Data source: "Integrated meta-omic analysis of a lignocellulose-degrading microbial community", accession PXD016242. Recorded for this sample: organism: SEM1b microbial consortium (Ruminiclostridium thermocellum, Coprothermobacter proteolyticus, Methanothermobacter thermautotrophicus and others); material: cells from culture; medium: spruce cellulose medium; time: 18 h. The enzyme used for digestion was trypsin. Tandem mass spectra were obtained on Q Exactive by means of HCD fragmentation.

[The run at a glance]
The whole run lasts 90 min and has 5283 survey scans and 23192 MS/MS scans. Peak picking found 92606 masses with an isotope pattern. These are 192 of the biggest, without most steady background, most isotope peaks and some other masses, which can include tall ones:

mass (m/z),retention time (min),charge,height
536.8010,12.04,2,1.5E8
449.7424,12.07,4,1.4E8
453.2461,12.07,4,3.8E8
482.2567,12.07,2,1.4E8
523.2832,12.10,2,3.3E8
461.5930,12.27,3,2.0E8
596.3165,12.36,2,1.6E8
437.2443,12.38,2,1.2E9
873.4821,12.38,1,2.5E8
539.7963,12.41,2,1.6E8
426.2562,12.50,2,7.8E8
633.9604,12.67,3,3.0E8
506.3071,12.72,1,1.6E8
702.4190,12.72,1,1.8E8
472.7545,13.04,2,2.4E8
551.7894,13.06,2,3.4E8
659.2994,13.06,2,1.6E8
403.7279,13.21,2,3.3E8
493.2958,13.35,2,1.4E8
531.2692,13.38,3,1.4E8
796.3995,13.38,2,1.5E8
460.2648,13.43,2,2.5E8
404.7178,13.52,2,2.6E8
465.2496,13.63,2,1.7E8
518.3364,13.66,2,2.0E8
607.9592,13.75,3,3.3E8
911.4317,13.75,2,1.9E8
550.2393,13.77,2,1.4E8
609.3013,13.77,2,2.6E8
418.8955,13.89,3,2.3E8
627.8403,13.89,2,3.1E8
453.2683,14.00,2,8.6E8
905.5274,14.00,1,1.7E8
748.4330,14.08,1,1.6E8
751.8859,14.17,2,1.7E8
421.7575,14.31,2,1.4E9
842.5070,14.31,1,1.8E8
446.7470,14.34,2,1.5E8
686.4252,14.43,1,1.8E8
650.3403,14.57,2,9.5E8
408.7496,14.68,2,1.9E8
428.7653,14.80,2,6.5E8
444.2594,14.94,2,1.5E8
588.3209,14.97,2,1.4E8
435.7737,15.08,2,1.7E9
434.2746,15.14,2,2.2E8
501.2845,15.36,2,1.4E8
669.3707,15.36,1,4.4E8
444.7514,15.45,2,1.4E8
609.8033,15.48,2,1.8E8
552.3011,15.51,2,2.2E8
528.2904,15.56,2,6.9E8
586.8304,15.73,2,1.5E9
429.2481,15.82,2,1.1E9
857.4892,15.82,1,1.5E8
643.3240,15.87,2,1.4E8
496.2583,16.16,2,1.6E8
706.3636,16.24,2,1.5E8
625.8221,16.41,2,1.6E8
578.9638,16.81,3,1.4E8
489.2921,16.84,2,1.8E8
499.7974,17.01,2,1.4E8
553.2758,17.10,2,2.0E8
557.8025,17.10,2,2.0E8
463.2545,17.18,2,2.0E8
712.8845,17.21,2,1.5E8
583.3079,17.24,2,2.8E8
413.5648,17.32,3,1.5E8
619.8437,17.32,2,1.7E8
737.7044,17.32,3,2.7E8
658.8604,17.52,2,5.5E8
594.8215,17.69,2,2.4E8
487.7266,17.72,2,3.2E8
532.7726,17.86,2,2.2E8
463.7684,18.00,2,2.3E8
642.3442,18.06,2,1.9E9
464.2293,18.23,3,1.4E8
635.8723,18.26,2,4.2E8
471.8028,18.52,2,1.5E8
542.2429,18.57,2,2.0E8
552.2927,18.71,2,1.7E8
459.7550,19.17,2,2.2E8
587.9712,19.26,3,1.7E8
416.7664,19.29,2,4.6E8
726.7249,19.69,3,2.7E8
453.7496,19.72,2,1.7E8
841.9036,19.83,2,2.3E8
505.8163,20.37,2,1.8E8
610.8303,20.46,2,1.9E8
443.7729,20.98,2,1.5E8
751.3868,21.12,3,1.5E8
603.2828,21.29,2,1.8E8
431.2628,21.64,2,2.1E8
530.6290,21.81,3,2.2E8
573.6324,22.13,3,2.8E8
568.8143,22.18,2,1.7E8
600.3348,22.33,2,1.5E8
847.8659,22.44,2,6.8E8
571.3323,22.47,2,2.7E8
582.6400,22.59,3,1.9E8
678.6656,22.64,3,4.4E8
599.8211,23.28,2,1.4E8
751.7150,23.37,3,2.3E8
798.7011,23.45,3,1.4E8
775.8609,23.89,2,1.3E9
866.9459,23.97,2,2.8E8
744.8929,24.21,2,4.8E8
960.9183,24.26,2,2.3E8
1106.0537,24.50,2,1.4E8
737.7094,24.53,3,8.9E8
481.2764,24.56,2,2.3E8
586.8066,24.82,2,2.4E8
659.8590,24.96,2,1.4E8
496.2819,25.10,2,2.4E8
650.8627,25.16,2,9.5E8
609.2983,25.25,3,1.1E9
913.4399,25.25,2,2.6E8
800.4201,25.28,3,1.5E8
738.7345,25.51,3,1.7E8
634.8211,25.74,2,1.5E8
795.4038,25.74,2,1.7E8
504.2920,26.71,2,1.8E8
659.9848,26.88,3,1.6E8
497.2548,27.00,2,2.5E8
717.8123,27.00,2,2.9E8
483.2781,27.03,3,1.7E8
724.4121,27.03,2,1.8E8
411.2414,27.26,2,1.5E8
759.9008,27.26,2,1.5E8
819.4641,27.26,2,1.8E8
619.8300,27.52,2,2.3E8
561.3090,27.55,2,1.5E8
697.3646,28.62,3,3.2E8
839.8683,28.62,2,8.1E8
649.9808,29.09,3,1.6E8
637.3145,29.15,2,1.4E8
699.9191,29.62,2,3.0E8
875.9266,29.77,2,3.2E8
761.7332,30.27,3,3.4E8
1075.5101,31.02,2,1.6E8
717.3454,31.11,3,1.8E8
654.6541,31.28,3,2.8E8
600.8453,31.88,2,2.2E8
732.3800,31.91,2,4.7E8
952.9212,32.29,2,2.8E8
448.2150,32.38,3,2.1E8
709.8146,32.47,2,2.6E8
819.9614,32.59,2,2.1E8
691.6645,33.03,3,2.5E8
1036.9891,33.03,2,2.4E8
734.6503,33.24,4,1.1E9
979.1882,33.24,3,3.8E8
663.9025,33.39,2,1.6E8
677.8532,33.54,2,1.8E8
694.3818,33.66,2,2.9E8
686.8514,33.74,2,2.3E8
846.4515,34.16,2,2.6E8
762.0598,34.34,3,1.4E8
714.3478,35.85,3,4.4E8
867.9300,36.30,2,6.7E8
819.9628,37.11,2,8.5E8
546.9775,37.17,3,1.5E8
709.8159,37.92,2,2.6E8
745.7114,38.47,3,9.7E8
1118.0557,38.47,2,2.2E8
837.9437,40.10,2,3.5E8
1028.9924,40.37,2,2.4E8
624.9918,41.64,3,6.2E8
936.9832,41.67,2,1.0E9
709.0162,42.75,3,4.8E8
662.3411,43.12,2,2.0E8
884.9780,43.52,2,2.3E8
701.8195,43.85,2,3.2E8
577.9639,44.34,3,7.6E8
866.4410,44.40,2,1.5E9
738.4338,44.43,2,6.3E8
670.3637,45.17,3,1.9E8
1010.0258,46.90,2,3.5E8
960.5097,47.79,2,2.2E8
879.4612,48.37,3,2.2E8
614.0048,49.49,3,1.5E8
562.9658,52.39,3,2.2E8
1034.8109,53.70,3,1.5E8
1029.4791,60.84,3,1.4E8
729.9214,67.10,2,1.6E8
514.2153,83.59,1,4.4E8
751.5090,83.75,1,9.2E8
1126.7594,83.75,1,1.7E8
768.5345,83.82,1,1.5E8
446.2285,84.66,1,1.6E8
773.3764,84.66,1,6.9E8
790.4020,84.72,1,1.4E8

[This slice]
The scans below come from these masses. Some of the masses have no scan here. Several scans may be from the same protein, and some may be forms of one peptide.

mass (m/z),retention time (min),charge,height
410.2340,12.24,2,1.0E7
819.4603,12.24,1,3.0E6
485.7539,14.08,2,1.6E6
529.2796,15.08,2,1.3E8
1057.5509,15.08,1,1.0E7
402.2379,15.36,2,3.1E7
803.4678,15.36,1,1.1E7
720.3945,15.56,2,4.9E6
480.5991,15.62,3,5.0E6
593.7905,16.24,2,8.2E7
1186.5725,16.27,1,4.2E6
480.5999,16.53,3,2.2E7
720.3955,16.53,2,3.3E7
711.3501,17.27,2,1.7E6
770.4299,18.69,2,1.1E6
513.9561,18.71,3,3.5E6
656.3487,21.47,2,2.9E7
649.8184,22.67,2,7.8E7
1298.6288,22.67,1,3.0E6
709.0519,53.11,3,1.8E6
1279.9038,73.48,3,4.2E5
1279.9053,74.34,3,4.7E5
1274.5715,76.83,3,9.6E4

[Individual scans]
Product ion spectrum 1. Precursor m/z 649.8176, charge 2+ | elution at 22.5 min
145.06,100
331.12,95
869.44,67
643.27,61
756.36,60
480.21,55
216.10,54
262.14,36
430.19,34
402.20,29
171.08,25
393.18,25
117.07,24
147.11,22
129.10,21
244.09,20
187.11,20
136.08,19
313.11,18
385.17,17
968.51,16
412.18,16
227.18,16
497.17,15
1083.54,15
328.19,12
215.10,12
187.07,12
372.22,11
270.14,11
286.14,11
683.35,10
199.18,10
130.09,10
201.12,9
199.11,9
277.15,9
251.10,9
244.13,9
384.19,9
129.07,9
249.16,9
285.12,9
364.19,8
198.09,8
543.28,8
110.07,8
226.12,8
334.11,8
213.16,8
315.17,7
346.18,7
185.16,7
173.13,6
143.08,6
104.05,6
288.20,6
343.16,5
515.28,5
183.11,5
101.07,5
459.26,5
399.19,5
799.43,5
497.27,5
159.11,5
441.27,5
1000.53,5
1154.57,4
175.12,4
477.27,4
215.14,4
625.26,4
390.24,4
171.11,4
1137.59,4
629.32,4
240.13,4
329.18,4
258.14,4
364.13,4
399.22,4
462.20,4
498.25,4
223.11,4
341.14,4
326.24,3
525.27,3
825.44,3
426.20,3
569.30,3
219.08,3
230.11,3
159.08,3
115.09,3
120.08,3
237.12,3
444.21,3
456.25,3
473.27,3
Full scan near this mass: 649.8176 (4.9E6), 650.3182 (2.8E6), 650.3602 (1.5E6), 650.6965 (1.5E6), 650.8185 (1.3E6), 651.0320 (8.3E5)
What each peak is:
ion	m/z
b2	145.06
b4	331.12
y7	869.44
y5	643.27
y6	756.36
y4	480.21
b3	216.10
y2	262.14
b5	430.19
a5	402.20
y3	393.18
a2	117.07
y1	147.11
y1-H2O	129.10
internal GAD	244.09
internal DV-CO	187.11
imm. Y	136.08
b4-H2O	313.11
y8	968.51
b5-H2O	412.18
internal II	227.18
internal YSMD	497.17
y9	1083.54
internal DVI	328.19
internal DV	215.10
internal AD	187.07
internal ADV	286.14
internal II-CO	199.18
y1-NH3	130.09
internal IY	277.15
internal YS	251.10
y2-H2O	244.13
internal GA	129.07
internal IY-CO	249.16
internal IYS	364.19
b3-H2O	198.09
b6	543.28
internal SMD	334.11
internal VI	213.16
internal IYS-H2O	346.18
internal VI-CO	185.16
imm. M	104.05
internal GADV	343.16
internal GA-CO	101.07
internal DVII	441.27
y10	1154.57
internal IIYS	477.27
y5-H2O	625.26
internal IIY	390.24
internal ADVI	399.22
y4-H2O	462.20
internal YS-CO	223.11
internal VII	326.24
b6-H2O	525.27
internal SM	219.08
internal AD-CO	159.08
Ranked matches:
- SGADVIIYSMDK (0.99)
Probably mixed in: LSVGSAIIAHGELVETPGAK/3 at m/z 650.36, with b2 201.12, y4 372.22, y5 473.27, b6 515.28, y10 1000.53, y11 1137.59

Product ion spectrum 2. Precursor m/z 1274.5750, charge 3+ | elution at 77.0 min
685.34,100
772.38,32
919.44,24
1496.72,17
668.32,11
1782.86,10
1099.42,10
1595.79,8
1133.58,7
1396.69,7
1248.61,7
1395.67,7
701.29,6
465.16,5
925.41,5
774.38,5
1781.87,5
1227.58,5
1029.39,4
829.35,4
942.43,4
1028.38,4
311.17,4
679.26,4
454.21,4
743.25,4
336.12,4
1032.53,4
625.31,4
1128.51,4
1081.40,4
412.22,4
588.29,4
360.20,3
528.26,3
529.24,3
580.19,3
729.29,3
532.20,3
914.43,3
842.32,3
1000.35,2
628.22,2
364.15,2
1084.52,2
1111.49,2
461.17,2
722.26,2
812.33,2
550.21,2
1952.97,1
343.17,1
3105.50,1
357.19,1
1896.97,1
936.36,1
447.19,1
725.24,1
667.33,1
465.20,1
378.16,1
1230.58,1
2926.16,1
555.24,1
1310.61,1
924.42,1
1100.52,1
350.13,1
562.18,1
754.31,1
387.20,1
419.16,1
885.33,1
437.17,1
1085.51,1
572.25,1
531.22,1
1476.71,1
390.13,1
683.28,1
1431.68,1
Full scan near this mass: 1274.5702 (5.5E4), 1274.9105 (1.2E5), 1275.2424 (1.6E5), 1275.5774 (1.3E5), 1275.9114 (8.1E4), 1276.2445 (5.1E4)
What each peak is: no assignments
Ranked matches: unidentified

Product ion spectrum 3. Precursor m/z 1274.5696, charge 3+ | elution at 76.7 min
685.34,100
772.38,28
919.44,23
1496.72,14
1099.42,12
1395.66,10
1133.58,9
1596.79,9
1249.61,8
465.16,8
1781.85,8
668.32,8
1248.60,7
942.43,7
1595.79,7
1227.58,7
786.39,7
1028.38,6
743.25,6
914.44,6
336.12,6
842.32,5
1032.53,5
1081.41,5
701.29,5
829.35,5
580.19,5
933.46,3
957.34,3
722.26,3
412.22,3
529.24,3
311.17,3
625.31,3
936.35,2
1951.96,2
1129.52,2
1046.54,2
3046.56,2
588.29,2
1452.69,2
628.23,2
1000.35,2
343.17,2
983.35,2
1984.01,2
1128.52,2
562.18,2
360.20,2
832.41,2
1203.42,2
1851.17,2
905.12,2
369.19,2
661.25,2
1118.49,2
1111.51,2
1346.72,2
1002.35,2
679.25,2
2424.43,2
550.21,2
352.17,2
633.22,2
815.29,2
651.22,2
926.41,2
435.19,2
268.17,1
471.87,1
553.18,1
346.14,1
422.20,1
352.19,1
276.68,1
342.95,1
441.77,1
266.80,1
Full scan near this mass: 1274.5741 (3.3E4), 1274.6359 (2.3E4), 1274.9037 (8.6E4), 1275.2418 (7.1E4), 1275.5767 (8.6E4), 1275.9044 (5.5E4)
What each peak is: no assignments
Ranked matches: unassigned

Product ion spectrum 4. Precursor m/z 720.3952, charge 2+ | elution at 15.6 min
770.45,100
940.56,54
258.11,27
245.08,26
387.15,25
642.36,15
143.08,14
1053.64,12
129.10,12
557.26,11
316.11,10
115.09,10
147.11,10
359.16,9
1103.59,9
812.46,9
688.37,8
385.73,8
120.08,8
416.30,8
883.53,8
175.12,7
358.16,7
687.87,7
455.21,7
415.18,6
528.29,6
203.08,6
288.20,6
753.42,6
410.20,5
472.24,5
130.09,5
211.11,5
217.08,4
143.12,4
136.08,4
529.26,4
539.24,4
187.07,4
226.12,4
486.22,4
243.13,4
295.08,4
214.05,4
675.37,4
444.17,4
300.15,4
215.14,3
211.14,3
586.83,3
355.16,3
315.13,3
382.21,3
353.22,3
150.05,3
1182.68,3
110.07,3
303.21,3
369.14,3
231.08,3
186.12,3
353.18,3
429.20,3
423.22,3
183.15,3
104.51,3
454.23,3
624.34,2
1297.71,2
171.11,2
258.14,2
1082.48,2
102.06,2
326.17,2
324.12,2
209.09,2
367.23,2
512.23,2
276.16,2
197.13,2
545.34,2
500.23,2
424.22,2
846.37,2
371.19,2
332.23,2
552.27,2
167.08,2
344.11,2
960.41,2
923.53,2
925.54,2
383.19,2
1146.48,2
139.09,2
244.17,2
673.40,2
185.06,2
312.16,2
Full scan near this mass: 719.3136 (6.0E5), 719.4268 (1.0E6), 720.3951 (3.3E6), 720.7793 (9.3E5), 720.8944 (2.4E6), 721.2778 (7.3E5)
What each peak is:
ion	m/z
y7	770.45
y9	940.56
b3	258.11
internal DE	245.08
b4	387.15
b2	143.08
y10	1053.64
y1-H2O	129.10
b6	557.26
internal ADE	316.11
a2	115.09
y1	147.11
a4	359.16
y7 2+	385.73
y8	883.53
internal DEI	358.16
internal DEIG	415.18
y7-NH3	753.42
a5	472.24
y1-NH3	130.09
internal DE-CO	217.08
internal IG-CO	143.12
a6	529.26
b6-H2O	539.24
internal AD	187.07
internal EI	243.13
internal EIG	300.15
internal EI-CO	215.14
internal IP	211.14
y11	1182.68
b4-H2O	369.14
y2-H2O	186.12
internal ADEI	429.20
internal IP-CO	183.15
internal PAELRG	624.34
y12	1297.71
internal IG	171.11
imm. E	102.06
b5	500.23
y9-NH3	923.53
y6	673.40
Ranked matches:
- AADEIGIPAELRGK (0.99)

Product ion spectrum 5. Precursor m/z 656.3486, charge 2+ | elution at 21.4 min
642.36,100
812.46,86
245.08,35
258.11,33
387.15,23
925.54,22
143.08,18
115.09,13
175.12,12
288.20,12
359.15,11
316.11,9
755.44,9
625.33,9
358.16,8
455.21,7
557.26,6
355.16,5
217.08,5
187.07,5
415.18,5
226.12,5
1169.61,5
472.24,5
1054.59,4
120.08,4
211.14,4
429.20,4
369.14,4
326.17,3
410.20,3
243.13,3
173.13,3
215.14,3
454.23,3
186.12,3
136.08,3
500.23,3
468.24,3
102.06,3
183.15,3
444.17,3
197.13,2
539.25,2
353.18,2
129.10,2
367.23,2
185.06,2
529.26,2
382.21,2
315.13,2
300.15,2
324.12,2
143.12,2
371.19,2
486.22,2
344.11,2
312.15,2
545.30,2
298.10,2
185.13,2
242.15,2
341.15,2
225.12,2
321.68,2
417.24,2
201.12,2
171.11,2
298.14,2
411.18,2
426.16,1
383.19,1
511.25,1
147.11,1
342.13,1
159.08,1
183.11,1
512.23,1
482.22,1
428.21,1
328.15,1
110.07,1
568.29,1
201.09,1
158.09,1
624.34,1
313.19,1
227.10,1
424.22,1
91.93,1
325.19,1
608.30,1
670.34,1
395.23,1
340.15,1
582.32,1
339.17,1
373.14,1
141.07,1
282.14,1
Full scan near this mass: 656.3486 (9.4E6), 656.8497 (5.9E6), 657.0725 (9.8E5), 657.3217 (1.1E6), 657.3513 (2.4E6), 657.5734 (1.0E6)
Relative to scan 4, the neutral mass is about 128.09 Da lighter. The peaks in common include that scan's b2, b3, b4, b5 and b6. Moved by the same mass: scan 4's y6 to 545.30 (y4 here), y7 to 642.36 (y5 here), y8 to 755.44 (y6 here), y9 to 812.46 (y7 here), y10 to 925.54 (y8 here).
What each peak is:
ion	m/z
y5	642.36
y7	812.46
internal DE	245.08
b3	258.11
b4	387.15
y8	925.54
b2	143.08
a2	115.09
y1	175.12
y2	288.20
a4	359.15
internal ADE	316.11
y6	755.44
y5-NH3	625.33
internal DEI	358.16
b6	557.26
internal PAE(cam)	355.16
internal DE-CO	217.08
internal AD	187.07
internal DEIG	415.18
y10	1169.61
a5	472.24
y9	1054.59
internal IP	211.14
internal ADEI	429.20
b4-H2O	369.14
internal EI	243.13
internal EI-CO	215.14
b5	500.23
internal IPAE(cam)	468.24
imm. E	102.06
internal IP-CO	183.15
b6-H2O	539.25
internal AE(cam)L-H2O	353.18
a6	529.26
internal E(cam)L	300.15
internal IG-CO	143.12
internal AE(cam)L	371.19
y4	545.30
internal ADE-H2O	298.10
internal EI-H2O	225.12
internal IG	171.11
internal AD-CO	159.08
b5-H2O	482.22
y1-NH3	158.09
y5-H2O	624.34
b7	670.34
internal DEI-H2O	340.15
internal E(cam)L-H2O	282.14
Ranked matches:
- AADEIGIPAE(cam)LR (0.60)
- other (0.40)

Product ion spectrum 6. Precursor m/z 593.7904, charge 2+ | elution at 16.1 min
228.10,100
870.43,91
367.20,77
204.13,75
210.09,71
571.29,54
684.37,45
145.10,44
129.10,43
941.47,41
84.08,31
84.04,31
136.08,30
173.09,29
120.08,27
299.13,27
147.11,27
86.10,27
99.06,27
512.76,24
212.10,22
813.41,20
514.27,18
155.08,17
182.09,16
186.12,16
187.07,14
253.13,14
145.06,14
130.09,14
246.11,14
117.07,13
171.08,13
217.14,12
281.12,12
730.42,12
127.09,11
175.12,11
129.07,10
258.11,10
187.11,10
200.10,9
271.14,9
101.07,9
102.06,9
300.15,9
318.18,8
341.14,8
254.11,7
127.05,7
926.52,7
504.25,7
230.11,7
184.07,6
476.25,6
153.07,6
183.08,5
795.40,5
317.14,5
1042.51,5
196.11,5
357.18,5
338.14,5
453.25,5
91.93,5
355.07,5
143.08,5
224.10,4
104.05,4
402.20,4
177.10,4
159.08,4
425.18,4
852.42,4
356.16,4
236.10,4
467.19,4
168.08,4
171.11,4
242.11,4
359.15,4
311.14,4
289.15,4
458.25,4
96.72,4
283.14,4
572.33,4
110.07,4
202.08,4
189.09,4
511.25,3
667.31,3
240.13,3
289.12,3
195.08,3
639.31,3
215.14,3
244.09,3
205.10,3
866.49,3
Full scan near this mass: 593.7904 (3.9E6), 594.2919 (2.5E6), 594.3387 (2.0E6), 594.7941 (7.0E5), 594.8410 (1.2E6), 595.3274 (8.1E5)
What each peak is:
ion	m/z
b3-H2O	228.10
y8	870.43
y3	367.20
y2	204.13
y5	571.29
y6	684.37
internal TA-CO	145.10
y1-H2O	129.10
y9	941.47
imm. K-NH3	84.08
imm. E-H2O	84.04
imm. Y	136.08
internal TA	173.09
imm. F	120.08
b4-H2O	299.13
y1	147.11
imm. L/I	86.10
y10-H2O 2+	512.76
internal TAG-H2O	212.10
y7	813.41
y4	514.27
internal TA-H2O	155.08
y2-H2O	186.12
internal GE	187.07
b2	145.06
y1-NH3	130.09
b3	246.11
a2	117.07
internal ST-H2O	171.08
internal AG	129.07
internal AGE	258.11
y2-NH3	187.11
internal AG-CO	101.07
imm. E	102.06
internal GEL	300.15
internal LGF	318.18
b2-H2O	127.05
internal TAG	230.11
y7-H2O	795.40
b4	317.14
y10	1042.51
internal GELG	357.18
internal GF-CO	177.10
internal GE-CO	159.08
internal GFYG	425.18
y8-H2O	852.42
b5-H2O	356.16
internal LG	171.11
internal TAGE	359.15
internal FY	311.14
a4	289.15
internal FY-CO	283.14
internal ST	189.09
internal GF	205.10
Ranked matches:
- GSTAGELGFYGK (0.99)

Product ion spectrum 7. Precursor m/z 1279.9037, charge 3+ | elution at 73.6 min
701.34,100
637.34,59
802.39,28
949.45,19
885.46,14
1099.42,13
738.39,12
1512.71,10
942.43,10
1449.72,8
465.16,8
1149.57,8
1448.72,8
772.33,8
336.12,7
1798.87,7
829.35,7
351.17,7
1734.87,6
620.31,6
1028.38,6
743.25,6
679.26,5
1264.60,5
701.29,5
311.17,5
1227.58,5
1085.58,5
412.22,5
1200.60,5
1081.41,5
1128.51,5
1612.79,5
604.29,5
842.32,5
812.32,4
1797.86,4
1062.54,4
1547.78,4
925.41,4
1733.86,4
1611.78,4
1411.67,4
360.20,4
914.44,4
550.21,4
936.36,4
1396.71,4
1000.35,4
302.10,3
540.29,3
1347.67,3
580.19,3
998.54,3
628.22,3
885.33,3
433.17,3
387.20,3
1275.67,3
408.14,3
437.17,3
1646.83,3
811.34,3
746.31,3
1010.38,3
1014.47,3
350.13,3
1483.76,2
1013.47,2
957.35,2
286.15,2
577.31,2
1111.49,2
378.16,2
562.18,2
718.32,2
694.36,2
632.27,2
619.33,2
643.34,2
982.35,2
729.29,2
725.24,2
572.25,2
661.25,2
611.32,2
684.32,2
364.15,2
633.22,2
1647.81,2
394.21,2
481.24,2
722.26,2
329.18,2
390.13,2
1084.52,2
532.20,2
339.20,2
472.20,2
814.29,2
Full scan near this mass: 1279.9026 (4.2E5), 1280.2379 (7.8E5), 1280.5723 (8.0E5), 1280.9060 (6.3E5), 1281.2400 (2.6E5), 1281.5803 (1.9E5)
What each peak is: no assignments
Ranked matches: unassigned

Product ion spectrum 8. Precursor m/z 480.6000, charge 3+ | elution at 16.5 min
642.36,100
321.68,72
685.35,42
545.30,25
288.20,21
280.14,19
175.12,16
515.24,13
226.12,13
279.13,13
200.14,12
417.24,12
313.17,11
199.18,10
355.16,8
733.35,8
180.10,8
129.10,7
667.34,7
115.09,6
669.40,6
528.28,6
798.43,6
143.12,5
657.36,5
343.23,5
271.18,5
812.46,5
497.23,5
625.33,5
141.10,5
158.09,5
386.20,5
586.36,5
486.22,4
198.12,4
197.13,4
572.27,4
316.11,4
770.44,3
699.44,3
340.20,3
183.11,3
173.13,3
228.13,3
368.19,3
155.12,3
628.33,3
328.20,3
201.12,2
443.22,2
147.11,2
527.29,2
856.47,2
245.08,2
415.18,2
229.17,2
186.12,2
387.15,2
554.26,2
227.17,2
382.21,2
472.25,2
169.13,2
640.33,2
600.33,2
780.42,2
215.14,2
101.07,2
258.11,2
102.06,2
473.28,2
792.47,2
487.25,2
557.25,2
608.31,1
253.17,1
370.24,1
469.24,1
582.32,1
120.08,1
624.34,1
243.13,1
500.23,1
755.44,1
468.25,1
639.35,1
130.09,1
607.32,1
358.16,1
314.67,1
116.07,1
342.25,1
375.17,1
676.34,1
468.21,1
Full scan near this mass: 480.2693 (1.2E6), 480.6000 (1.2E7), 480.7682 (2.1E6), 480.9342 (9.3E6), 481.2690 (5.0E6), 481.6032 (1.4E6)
What each peak is:
ion	m/z
y5	642.36
y5 2+	321.68
b7	685.35
y4	545.30
y2	288.20
y1	175.12
b5	515.24
b2	200.14
y5-NH3 2+	313.17
internal PAE(cam)	355.16
b7-H2O	667.34
y4-NH3	528.28
b8	798.43
a7	657.36
b3	271.18
y7	812.46
b5-H2O	497.23
y5-NH3	625.33
y1-NH3	158.09
b4	386.20
internal ADE	316.11
a8	770.44
b2-NH3	183.11
b4-H2O	368.19
b6	628.33
y4-H2O	527.29
internal DE	245.08
internal DEIG	415.18
internal AADE	387.15
a6	600.33
b8-H2O	780.42
internal EI-CO	215.14
internal AE(cam)	258.11
imm. E	102.06
a5	487.25
b3-H2O	253.17
y5-H2O	624.34
internal EI	243.13
y6	755.44
internal IPAE(cam)	468.25
internal DEI	358.16
b6 2+	314.67
Ranked matches:
- KAADEIGIPAE(cam)LR (0.50)
- other (0.50)

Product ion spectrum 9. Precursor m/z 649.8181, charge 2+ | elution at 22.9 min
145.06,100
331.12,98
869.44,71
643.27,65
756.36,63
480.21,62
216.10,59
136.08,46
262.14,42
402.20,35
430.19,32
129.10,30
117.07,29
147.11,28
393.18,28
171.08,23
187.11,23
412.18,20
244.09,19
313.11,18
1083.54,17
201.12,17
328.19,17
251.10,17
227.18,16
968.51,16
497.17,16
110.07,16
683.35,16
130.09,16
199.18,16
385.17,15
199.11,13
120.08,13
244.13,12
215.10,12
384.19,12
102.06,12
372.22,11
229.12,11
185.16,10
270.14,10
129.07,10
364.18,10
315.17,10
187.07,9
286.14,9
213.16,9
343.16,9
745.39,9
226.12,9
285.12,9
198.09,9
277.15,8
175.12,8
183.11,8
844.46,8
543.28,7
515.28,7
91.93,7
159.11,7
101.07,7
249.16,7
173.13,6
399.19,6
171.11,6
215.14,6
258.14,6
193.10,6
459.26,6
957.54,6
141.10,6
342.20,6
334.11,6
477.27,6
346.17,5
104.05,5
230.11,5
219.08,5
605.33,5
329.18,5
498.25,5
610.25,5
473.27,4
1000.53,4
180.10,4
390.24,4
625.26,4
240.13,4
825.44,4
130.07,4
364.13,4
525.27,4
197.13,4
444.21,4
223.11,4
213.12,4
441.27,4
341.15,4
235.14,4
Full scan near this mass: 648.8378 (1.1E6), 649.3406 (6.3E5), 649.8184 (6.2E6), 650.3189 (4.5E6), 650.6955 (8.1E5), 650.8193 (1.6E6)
The same precursor as scan 1 and at about the same time. The peaks in common include scan 1's y2, y3, y4, y5, y6, y7, y8 and y9.
What each peak is:
ion	m/z
b2	145.06
b4	331.12
y7	869.44
y5	643.27
y6	756.36
y4	480.21
b3	216.10
imm. Y	136.08
y2	262.14
a5	402.20
b5	430.19
y1-H2O	129.10
a2	117.07
y1	147.11
y3	393.18
internal DV-CO	187.11
b5-H2O	412.18
internal GAD	244.09
b4-H2O	313.11
y9	1083.54
internal DVI	328.19
internal YS	251.10
internal II	227.18
y8	968.51
internal YSMD	497.17
y1-NH3	130.09
internal II-CO	199.18
y2-H2O	244.13
internal DV	215.10
internal VI-CO	185.16
internal GA	129.07
internal IYS	364.18
internal AD	187.07
internal ADV	286.14
internal VI	213.16
internal GADV	343.16
b3-H2O	198.09
internal IY	277.15
b6	543.28
internal GA-CO	101.07
internal IY-CO	249.16
internal SMD	334.11
internal IIYS	477.27
internal IYS-H2O	346.17
imm. M	104.05
internal SM	219.08
internal IIY	390.24
y5-H2O	625.26
b6-H2O	525.27
internal YS-CO	223.11
internal DVII	441.27
Ranked matches:
- SGADVIIYSMDK (0.99)
Probably mixed in: LSVGSAIIAHGELVETPGAK/3 at m/z 650.36, with b2 201.12, y4 372.22, y5 473.27, b6 515.28, y10 1000.53

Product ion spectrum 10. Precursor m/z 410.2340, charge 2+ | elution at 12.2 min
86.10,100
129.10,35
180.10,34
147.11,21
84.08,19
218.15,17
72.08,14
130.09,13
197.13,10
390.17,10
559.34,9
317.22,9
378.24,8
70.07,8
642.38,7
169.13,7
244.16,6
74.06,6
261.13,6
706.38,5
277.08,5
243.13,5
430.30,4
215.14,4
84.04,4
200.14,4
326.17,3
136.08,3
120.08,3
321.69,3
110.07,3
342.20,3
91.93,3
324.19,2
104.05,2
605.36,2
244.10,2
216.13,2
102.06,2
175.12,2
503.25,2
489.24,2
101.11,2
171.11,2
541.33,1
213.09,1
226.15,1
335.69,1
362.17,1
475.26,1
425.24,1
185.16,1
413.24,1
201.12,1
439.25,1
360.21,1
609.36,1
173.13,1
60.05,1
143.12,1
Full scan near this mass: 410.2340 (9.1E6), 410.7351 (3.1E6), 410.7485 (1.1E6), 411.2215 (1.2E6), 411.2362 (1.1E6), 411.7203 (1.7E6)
What each peak is:
ion	m/z
imm. L/I	86.10
y1-H2O	129.10
y1	147.11
imm. K-NH3	84.08
y2	218.15
imm. V	72.08
y1-NH3	130.09
b2-CH4SO	197.13
b3	390.17
y5	559.34
y3	317.22
prec-CH4SO 2+	378.24
y6-CH4SO	642.38
b2	261.13
y6	706.38
internal M(ox)E	277.08
internal EI	243.13
y4	430.30
internal EI-CO	215.14
imm. E-H2O	84.04
y2-H2O	200.14
b3-CH4SO	326.17
internal EIV	342.20
internal EIV-H2O	324.19
imm. M	104.05
imm. E	102.06
b4	503.25
internal M(ox)EIV	489.24
imm. K	101.11
internal VA	171.11
y5-H2O	541.33
a3	362.17
a4	475.26
internal EIVA	413.24
y2-NH3	201.12
b4-CH4SO	439.25
b6-CH4SO	609.36
internal VA-CO	143.12
Ranked matches:
- LM(ox)EIVAK (0.95)

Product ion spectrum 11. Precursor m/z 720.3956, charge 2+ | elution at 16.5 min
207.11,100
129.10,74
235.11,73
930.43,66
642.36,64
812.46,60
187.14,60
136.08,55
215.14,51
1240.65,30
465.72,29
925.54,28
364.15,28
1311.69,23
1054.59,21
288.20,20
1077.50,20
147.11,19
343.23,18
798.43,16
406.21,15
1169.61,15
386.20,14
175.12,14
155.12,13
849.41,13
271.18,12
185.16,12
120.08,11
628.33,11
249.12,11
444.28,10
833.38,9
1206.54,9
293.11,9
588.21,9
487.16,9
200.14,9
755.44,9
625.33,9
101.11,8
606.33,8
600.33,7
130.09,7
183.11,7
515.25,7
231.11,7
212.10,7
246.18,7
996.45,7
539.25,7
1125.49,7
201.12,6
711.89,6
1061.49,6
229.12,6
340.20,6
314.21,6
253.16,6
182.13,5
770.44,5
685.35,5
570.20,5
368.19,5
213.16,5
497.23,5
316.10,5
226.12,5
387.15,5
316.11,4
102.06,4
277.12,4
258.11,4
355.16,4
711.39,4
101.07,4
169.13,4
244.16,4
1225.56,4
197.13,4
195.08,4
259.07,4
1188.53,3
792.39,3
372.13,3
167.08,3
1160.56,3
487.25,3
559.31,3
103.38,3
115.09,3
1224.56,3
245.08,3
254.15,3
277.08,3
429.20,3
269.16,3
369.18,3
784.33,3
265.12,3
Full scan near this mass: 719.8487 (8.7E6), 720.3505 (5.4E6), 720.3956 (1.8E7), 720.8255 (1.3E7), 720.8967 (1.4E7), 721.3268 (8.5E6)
What each peak is:
ion	m/z
y5	642.36
y7	812.46
y11	1240.65
y8	925.54
y12	1311.69
y9	1054.59
y2	288.20
b8	798.43
y10	1169.61
b4	386.20
y1	175.12
b3	271.18
b6	628.33
b2	200.14
y6	755.44
y5-NH3	625.33
a1	101.11
a6	600.33
b2-NH3	183.11
b5	515.25
prec-NH3 2+	711.89
b3-H2O	253.16
b2-H2O	182.13
a8	770.44
b7	685.35
b4-H2O	368.19
b5-H2O	497.23
internal AADE	387.15
internal ADE	316.11
imm. E	102.06
internal AAD	258.11
internal PAE(cam)	355.16
prec-H2O 2+	711.39
a5	487.25
b3-NH3	254.15
internal ADEI	429.20
b4-NH3	369.18
Ranked matches:
- KAADEIGIPAE(cam)LR (0.70)
- other (0.30)

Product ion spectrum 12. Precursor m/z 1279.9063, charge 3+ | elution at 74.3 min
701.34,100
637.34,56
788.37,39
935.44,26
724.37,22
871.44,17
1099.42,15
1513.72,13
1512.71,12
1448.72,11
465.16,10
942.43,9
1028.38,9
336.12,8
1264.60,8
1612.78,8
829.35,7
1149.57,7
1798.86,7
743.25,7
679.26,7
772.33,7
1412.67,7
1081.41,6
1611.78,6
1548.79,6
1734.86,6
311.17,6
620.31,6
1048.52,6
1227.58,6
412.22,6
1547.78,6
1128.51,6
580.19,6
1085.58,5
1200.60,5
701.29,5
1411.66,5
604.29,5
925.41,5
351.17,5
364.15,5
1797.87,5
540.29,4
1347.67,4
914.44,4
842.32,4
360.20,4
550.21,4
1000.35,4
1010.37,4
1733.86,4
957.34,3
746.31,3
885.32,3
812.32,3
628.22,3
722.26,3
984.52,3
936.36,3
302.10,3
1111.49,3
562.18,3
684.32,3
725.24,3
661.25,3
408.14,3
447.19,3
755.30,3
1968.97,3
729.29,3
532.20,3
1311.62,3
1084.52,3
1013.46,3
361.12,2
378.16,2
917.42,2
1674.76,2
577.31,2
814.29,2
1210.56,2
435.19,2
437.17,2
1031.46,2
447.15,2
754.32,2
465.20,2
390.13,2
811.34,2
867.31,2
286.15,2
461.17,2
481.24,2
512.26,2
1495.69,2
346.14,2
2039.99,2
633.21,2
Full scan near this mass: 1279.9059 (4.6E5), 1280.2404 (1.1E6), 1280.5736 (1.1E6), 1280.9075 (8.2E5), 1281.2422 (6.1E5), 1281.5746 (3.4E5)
What each peak is: no assignments
Ranked matches: not identified

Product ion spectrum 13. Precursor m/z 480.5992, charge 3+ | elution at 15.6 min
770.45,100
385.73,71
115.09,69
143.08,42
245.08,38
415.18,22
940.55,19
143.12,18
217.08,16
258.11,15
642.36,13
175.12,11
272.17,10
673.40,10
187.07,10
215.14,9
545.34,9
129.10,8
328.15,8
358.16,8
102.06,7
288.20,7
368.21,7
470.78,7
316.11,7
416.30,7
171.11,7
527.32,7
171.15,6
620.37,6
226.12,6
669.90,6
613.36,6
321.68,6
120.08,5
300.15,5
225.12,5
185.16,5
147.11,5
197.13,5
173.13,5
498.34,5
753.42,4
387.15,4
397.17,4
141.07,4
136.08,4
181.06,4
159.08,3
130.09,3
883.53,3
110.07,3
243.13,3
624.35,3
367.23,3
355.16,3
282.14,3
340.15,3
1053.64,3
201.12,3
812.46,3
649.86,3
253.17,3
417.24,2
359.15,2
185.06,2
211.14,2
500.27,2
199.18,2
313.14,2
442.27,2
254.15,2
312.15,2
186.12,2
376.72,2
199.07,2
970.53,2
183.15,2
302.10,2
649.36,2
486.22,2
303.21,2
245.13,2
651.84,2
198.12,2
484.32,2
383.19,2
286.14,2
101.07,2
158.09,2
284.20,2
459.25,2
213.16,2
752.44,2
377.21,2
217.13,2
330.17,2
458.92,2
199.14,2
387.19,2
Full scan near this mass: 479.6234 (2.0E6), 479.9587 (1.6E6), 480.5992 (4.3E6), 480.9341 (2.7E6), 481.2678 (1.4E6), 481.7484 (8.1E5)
Same neutral mass as scan 4, in a different charge state and at about the same time. The peaks in common include scan 4's b4, y1, y6, y7, y7 2+, y8, y9 and y10.
What each peak is:
ion	m/z
y7	770.45
y7 2+	385.73
a2	115.09
b2	143.08
internal DE	245.08
internal DEIG	415.18
y9	940.55
internal IG-CO	143.12
internal DE-CO	217.08
b3	258.11
y6	673.40
internal AD	187.07
internal EI-CO	215.14
y1-H2O	129.10
internal DEI	358.16
imm. E	102.06
y9 2+	470.78
internal ADE	316.11
internal IG	171.11
y10 2+	527.32
internal EIG	300.15
internal EI-H2O	225.12
y1	147.11
y7-NH3	753.42
b4	387.15
internal AD-CO	159.08
y1-NH3	130.09
y8	883.53
internal EI	243.13
internal PAELRG	624.35
internal EIG-H2O	282.14
internal DEI-H2O	340.15
y10	1053.64
y12 2+ iso1	649.86
a4	359.15
internal IP	211.14
y8 2+	442.27
y2-H2O	186.12
y7-H2O 2+	376.72
internal IP-CO	183.15
y12 2+	649.36
internal IGI	284.20
y7-H2O	752.44
y7-NH3 2+	377.21
Ranked matches:
- AADEIGIPAELRGK (0.99)

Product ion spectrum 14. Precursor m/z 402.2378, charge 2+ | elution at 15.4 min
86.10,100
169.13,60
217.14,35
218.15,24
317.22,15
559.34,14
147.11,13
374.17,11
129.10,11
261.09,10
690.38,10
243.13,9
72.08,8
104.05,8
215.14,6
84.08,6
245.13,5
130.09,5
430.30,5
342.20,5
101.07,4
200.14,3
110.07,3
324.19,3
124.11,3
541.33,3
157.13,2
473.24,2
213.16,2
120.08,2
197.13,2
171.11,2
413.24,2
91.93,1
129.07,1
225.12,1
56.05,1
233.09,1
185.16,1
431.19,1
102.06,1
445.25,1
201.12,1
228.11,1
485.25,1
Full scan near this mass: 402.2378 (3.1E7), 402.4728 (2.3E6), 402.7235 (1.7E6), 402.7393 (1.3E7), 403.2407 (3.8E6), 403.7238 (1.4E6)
Compared with scan 10, the neutral mass is about 15.99 Da lighter. Shared peaks include scan 10's y1, y2, y3, y4 and y5. Shifted by that mass: scan 10's b2 to 245.13, b3 to 374.17, y6 to 690.38.
What each peak is:
ion	m/z
imm. L/I	86.10
a2	217.14
y2	218.15
y3	317.22
y5	559.34
y1	147.11
b3	374.17
y1-H2O	129.10
internal ME	261.09
y6	690.38
internal EI	243.13
imm. V	72.08
imm. M	104.05
internal EI-CO	215.14
imm. K-NH3	84.08
b2	245.13
y1-NH3	130.09
y4	430.30
internal EIV	342.20
y2-H2O	200.14
internal EIV-H2O	324.19
y5-H2O	541.33
internal MEIV	473.24
internal IV	213.16
internal VA	171.11
internal EIVA	413.24
internal EI-H2O	225.12
internal ME-CO	233.09
internal IV-CO	185.16
imm. E	102.06
y2-NH3	201.12
Ranked matches:
- LMEIVAK (0.95)

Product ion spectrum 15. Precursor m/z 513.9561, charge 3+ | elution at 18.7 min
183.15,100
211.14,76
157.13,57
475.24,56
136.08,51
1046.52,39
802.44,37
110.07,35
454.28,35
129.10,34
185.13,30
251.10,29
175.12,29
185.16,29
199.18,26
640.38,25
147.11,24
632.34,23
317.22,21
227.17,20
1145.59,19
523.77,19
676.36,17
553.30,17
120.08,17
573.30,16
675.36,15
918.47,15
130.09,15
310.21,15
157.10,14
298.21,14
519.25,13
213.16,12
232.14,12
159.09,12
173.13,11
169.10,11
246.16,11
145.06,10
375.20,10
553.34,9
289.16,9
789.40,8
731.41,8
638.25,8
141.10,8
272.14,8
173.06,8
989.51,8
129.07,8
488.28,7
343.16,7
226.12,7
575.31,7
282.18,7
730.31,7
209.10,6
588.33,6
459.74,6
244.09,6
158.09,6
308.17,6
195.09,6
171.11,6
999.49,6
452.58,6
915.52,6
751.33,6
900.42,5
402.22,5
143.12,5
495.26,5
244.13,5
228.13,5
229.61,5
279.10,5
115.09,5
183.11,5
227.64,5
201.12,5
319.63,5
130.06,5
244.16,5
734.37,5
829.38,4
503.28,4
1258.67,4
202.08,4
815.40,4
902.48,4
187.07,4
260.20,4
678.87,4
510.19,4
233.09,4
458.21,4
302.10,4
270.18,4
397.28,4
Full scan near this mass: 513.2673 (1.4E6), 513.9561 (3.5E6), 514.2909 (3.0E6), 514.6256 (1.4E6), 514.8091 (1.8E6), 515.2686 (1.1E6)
What each peak is:
ion	m/z
a2	157.13
imm. Y	136.08
y10	1046.52
imm. H	110.07
y4	454.28
y1-H2O	129.10
b2	185.13
y6	640.38
y1	147.11
y3	317.22
y11	1145.59
y10 2+	523.77
internal PLVGAD	553.30
y11 2+	573.30
y8	918.47
y1-NH3	130.09
internal PLV	310.21
y5	553.34
y9	989.51
internal VGAD	343.16
b3	282.18
y8 2+	459.74
internal GAD	244.09
internal HGI	308.17
y13 3+	452.58
y7 2+	402.22
y9 2+	495.26
internal VGA	228.13
y4 2+	227.64
y12	1258.67
y2	260.20
internal LVG	270.18
Ranked matches:
- IAPLVGADYSVHGIK (0.99)

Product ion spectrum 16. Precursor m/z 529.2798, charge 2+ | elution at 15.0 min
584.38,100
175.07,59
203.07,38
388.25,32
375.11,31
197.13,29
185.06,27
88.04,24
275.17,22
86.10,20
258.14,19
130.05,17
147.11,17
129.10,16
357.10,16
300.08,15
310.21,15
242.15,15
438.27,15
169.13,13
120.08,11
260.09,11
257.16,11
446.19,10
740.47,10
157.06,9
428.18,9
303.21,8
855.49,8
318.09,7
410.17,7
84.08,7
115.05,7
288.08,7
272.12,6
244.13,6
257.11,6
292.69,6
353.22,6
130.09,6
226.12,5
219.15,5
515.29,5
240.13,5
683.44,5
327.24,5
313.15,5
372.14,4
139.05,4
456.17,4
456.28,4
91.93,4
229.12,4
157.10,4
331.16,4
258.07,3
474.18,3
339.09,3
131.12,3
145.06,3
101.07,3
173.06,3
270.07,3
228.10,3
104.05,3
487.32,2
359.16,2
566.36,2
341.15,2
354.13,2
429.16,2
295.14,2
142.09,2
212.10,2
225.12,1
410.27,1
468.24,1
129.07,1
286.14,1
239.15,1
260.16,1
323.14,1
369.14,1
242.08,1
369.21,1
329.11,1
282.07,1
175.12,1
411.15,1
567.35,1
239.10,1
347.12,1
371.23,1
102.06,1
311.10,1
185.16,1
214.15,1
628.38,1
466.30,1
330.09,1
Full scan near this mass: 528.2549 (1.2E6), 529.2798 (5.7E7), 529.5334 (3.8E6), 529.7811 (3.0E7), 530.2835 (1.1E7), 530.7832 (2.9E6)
What each peak is:
ion	m/z
y5	584.38
a2	175.07
b2	203.07
y3	388.25
b4	375.11
internal VP	197.13
b2-H2O	185.06
a1	88.04
y2	275.17
imm. L/I	86.10
y2-NH3	258.14
y1	147.11
y1-H2O	129.10
b4-H2O	357.10
b3-H2O	300.08
internal PVL	310.21
internal LQ	242.15
internal PVLQ	438.27
internal VP-CO	169.13
internal SDG	260.09
y2-H2O	257.16
a5	446.19
y7	740.47
y8	855.49
b3	318.09
imm. K-NH3	84.08
internal DGV	272.12
y5 2+	292.69
internal GVPV	353.22
y1-NH3	130.09
y6	683.44
b5-H2O	456.17
internal GV	157.10
b5	474.18
internal DG-CO	145.06
imm. Q	101.07
internal DG	173.06
y4	487.32
internal SDGV	359.16
internal SDG-H2O	242.08
y5-NH3	567.35
a4	347.12
y3-NH3	371.23
internal LQ-CO	214.15
Ranked matches:
- DSDGVPVLQK (0.99)

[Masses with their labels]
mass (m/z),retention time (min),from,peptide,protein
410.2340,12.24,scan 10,LM(ox)EIVAK,Aminotransferase class V (F4LUX8)
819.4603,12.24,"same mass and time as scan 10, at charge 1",LM(ox)EIVAK,Aminotransferase class V (F4LUX8)
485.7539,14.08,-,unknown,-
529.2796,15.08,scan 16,DSDGVPVLQK,Aminotransferase class V (F4LUX8)
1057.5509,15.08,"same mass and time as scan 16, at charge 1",DSDGVPVLQK,Aminotransferase class V (F4LUX8)
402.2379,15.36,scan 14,LMEIVAK,Aminotransferase class V (F4LUX8)
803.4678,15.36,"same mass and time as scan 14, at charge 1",LMEIVAK,Aminotransferase class V (F4LUX8)
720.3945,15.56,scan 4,AADEIGIPAELRGK,Aminotransferase class V (F4LUX8)
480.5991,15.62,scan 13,AADEIGIPAELRGK,Aminotransferase class V (F4LUX8)
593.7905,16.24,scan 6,GSTAGELGFYGK,Aminotransferase class V (F4LUX8)
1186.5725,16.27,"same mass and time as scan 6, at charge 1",GSTAGELGFYGK,Aminotransferase class V (F4LUX8)
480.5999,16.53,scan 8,KAADEIGIPAE(cam)LR (only a guess),"Aminotransferase class V (F4LUX8), if the peptide is right"
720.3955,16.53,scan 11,KAADEIGIPAE(cam)LR (uncertain),"Aminotransferase class V (F4LUX8), if the peptide is right"
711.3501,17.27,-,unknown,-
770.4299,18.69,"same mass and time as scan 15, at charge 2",IAPLVGADYSVHGIK,Aminotransferase class V (F4LUX8)
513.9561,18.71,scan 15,IAPLVGADYSVHGIK,Aminotransferase class V (F4LUX8)
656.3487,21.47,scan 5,AADEIGIPAE(cam)LR (uncertain),"Aminotransferase class V (F4LUX8), if the peptide is right"
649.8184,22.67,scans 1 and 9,SGADVIIYSMDK,Aminotransferase class V (F4LUX8)
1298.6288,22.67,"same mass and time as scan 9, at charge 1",SGADVIIYSMDK,Aminotransferase class V (F4LUX8)
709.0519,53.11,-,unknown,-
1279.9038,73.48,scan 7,unknown,-
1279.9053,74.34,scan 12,unknown,-
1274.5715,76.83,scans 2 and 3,unknown,-

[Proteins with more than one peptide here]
- Scans 1, 4, 6, 9, 10, 13, 14, 15 and 16: 6 peptides of Aminotransferase class V (TEPIRE1_1470, F4LUX8, Tepidanaerobacter acetatoxydans). These scans cover residues 28-41, 157-168, 177-191, 240-249, 280-291 and 476-482 of its 488 residues. Scans 5, 8 and 11 may belong here too.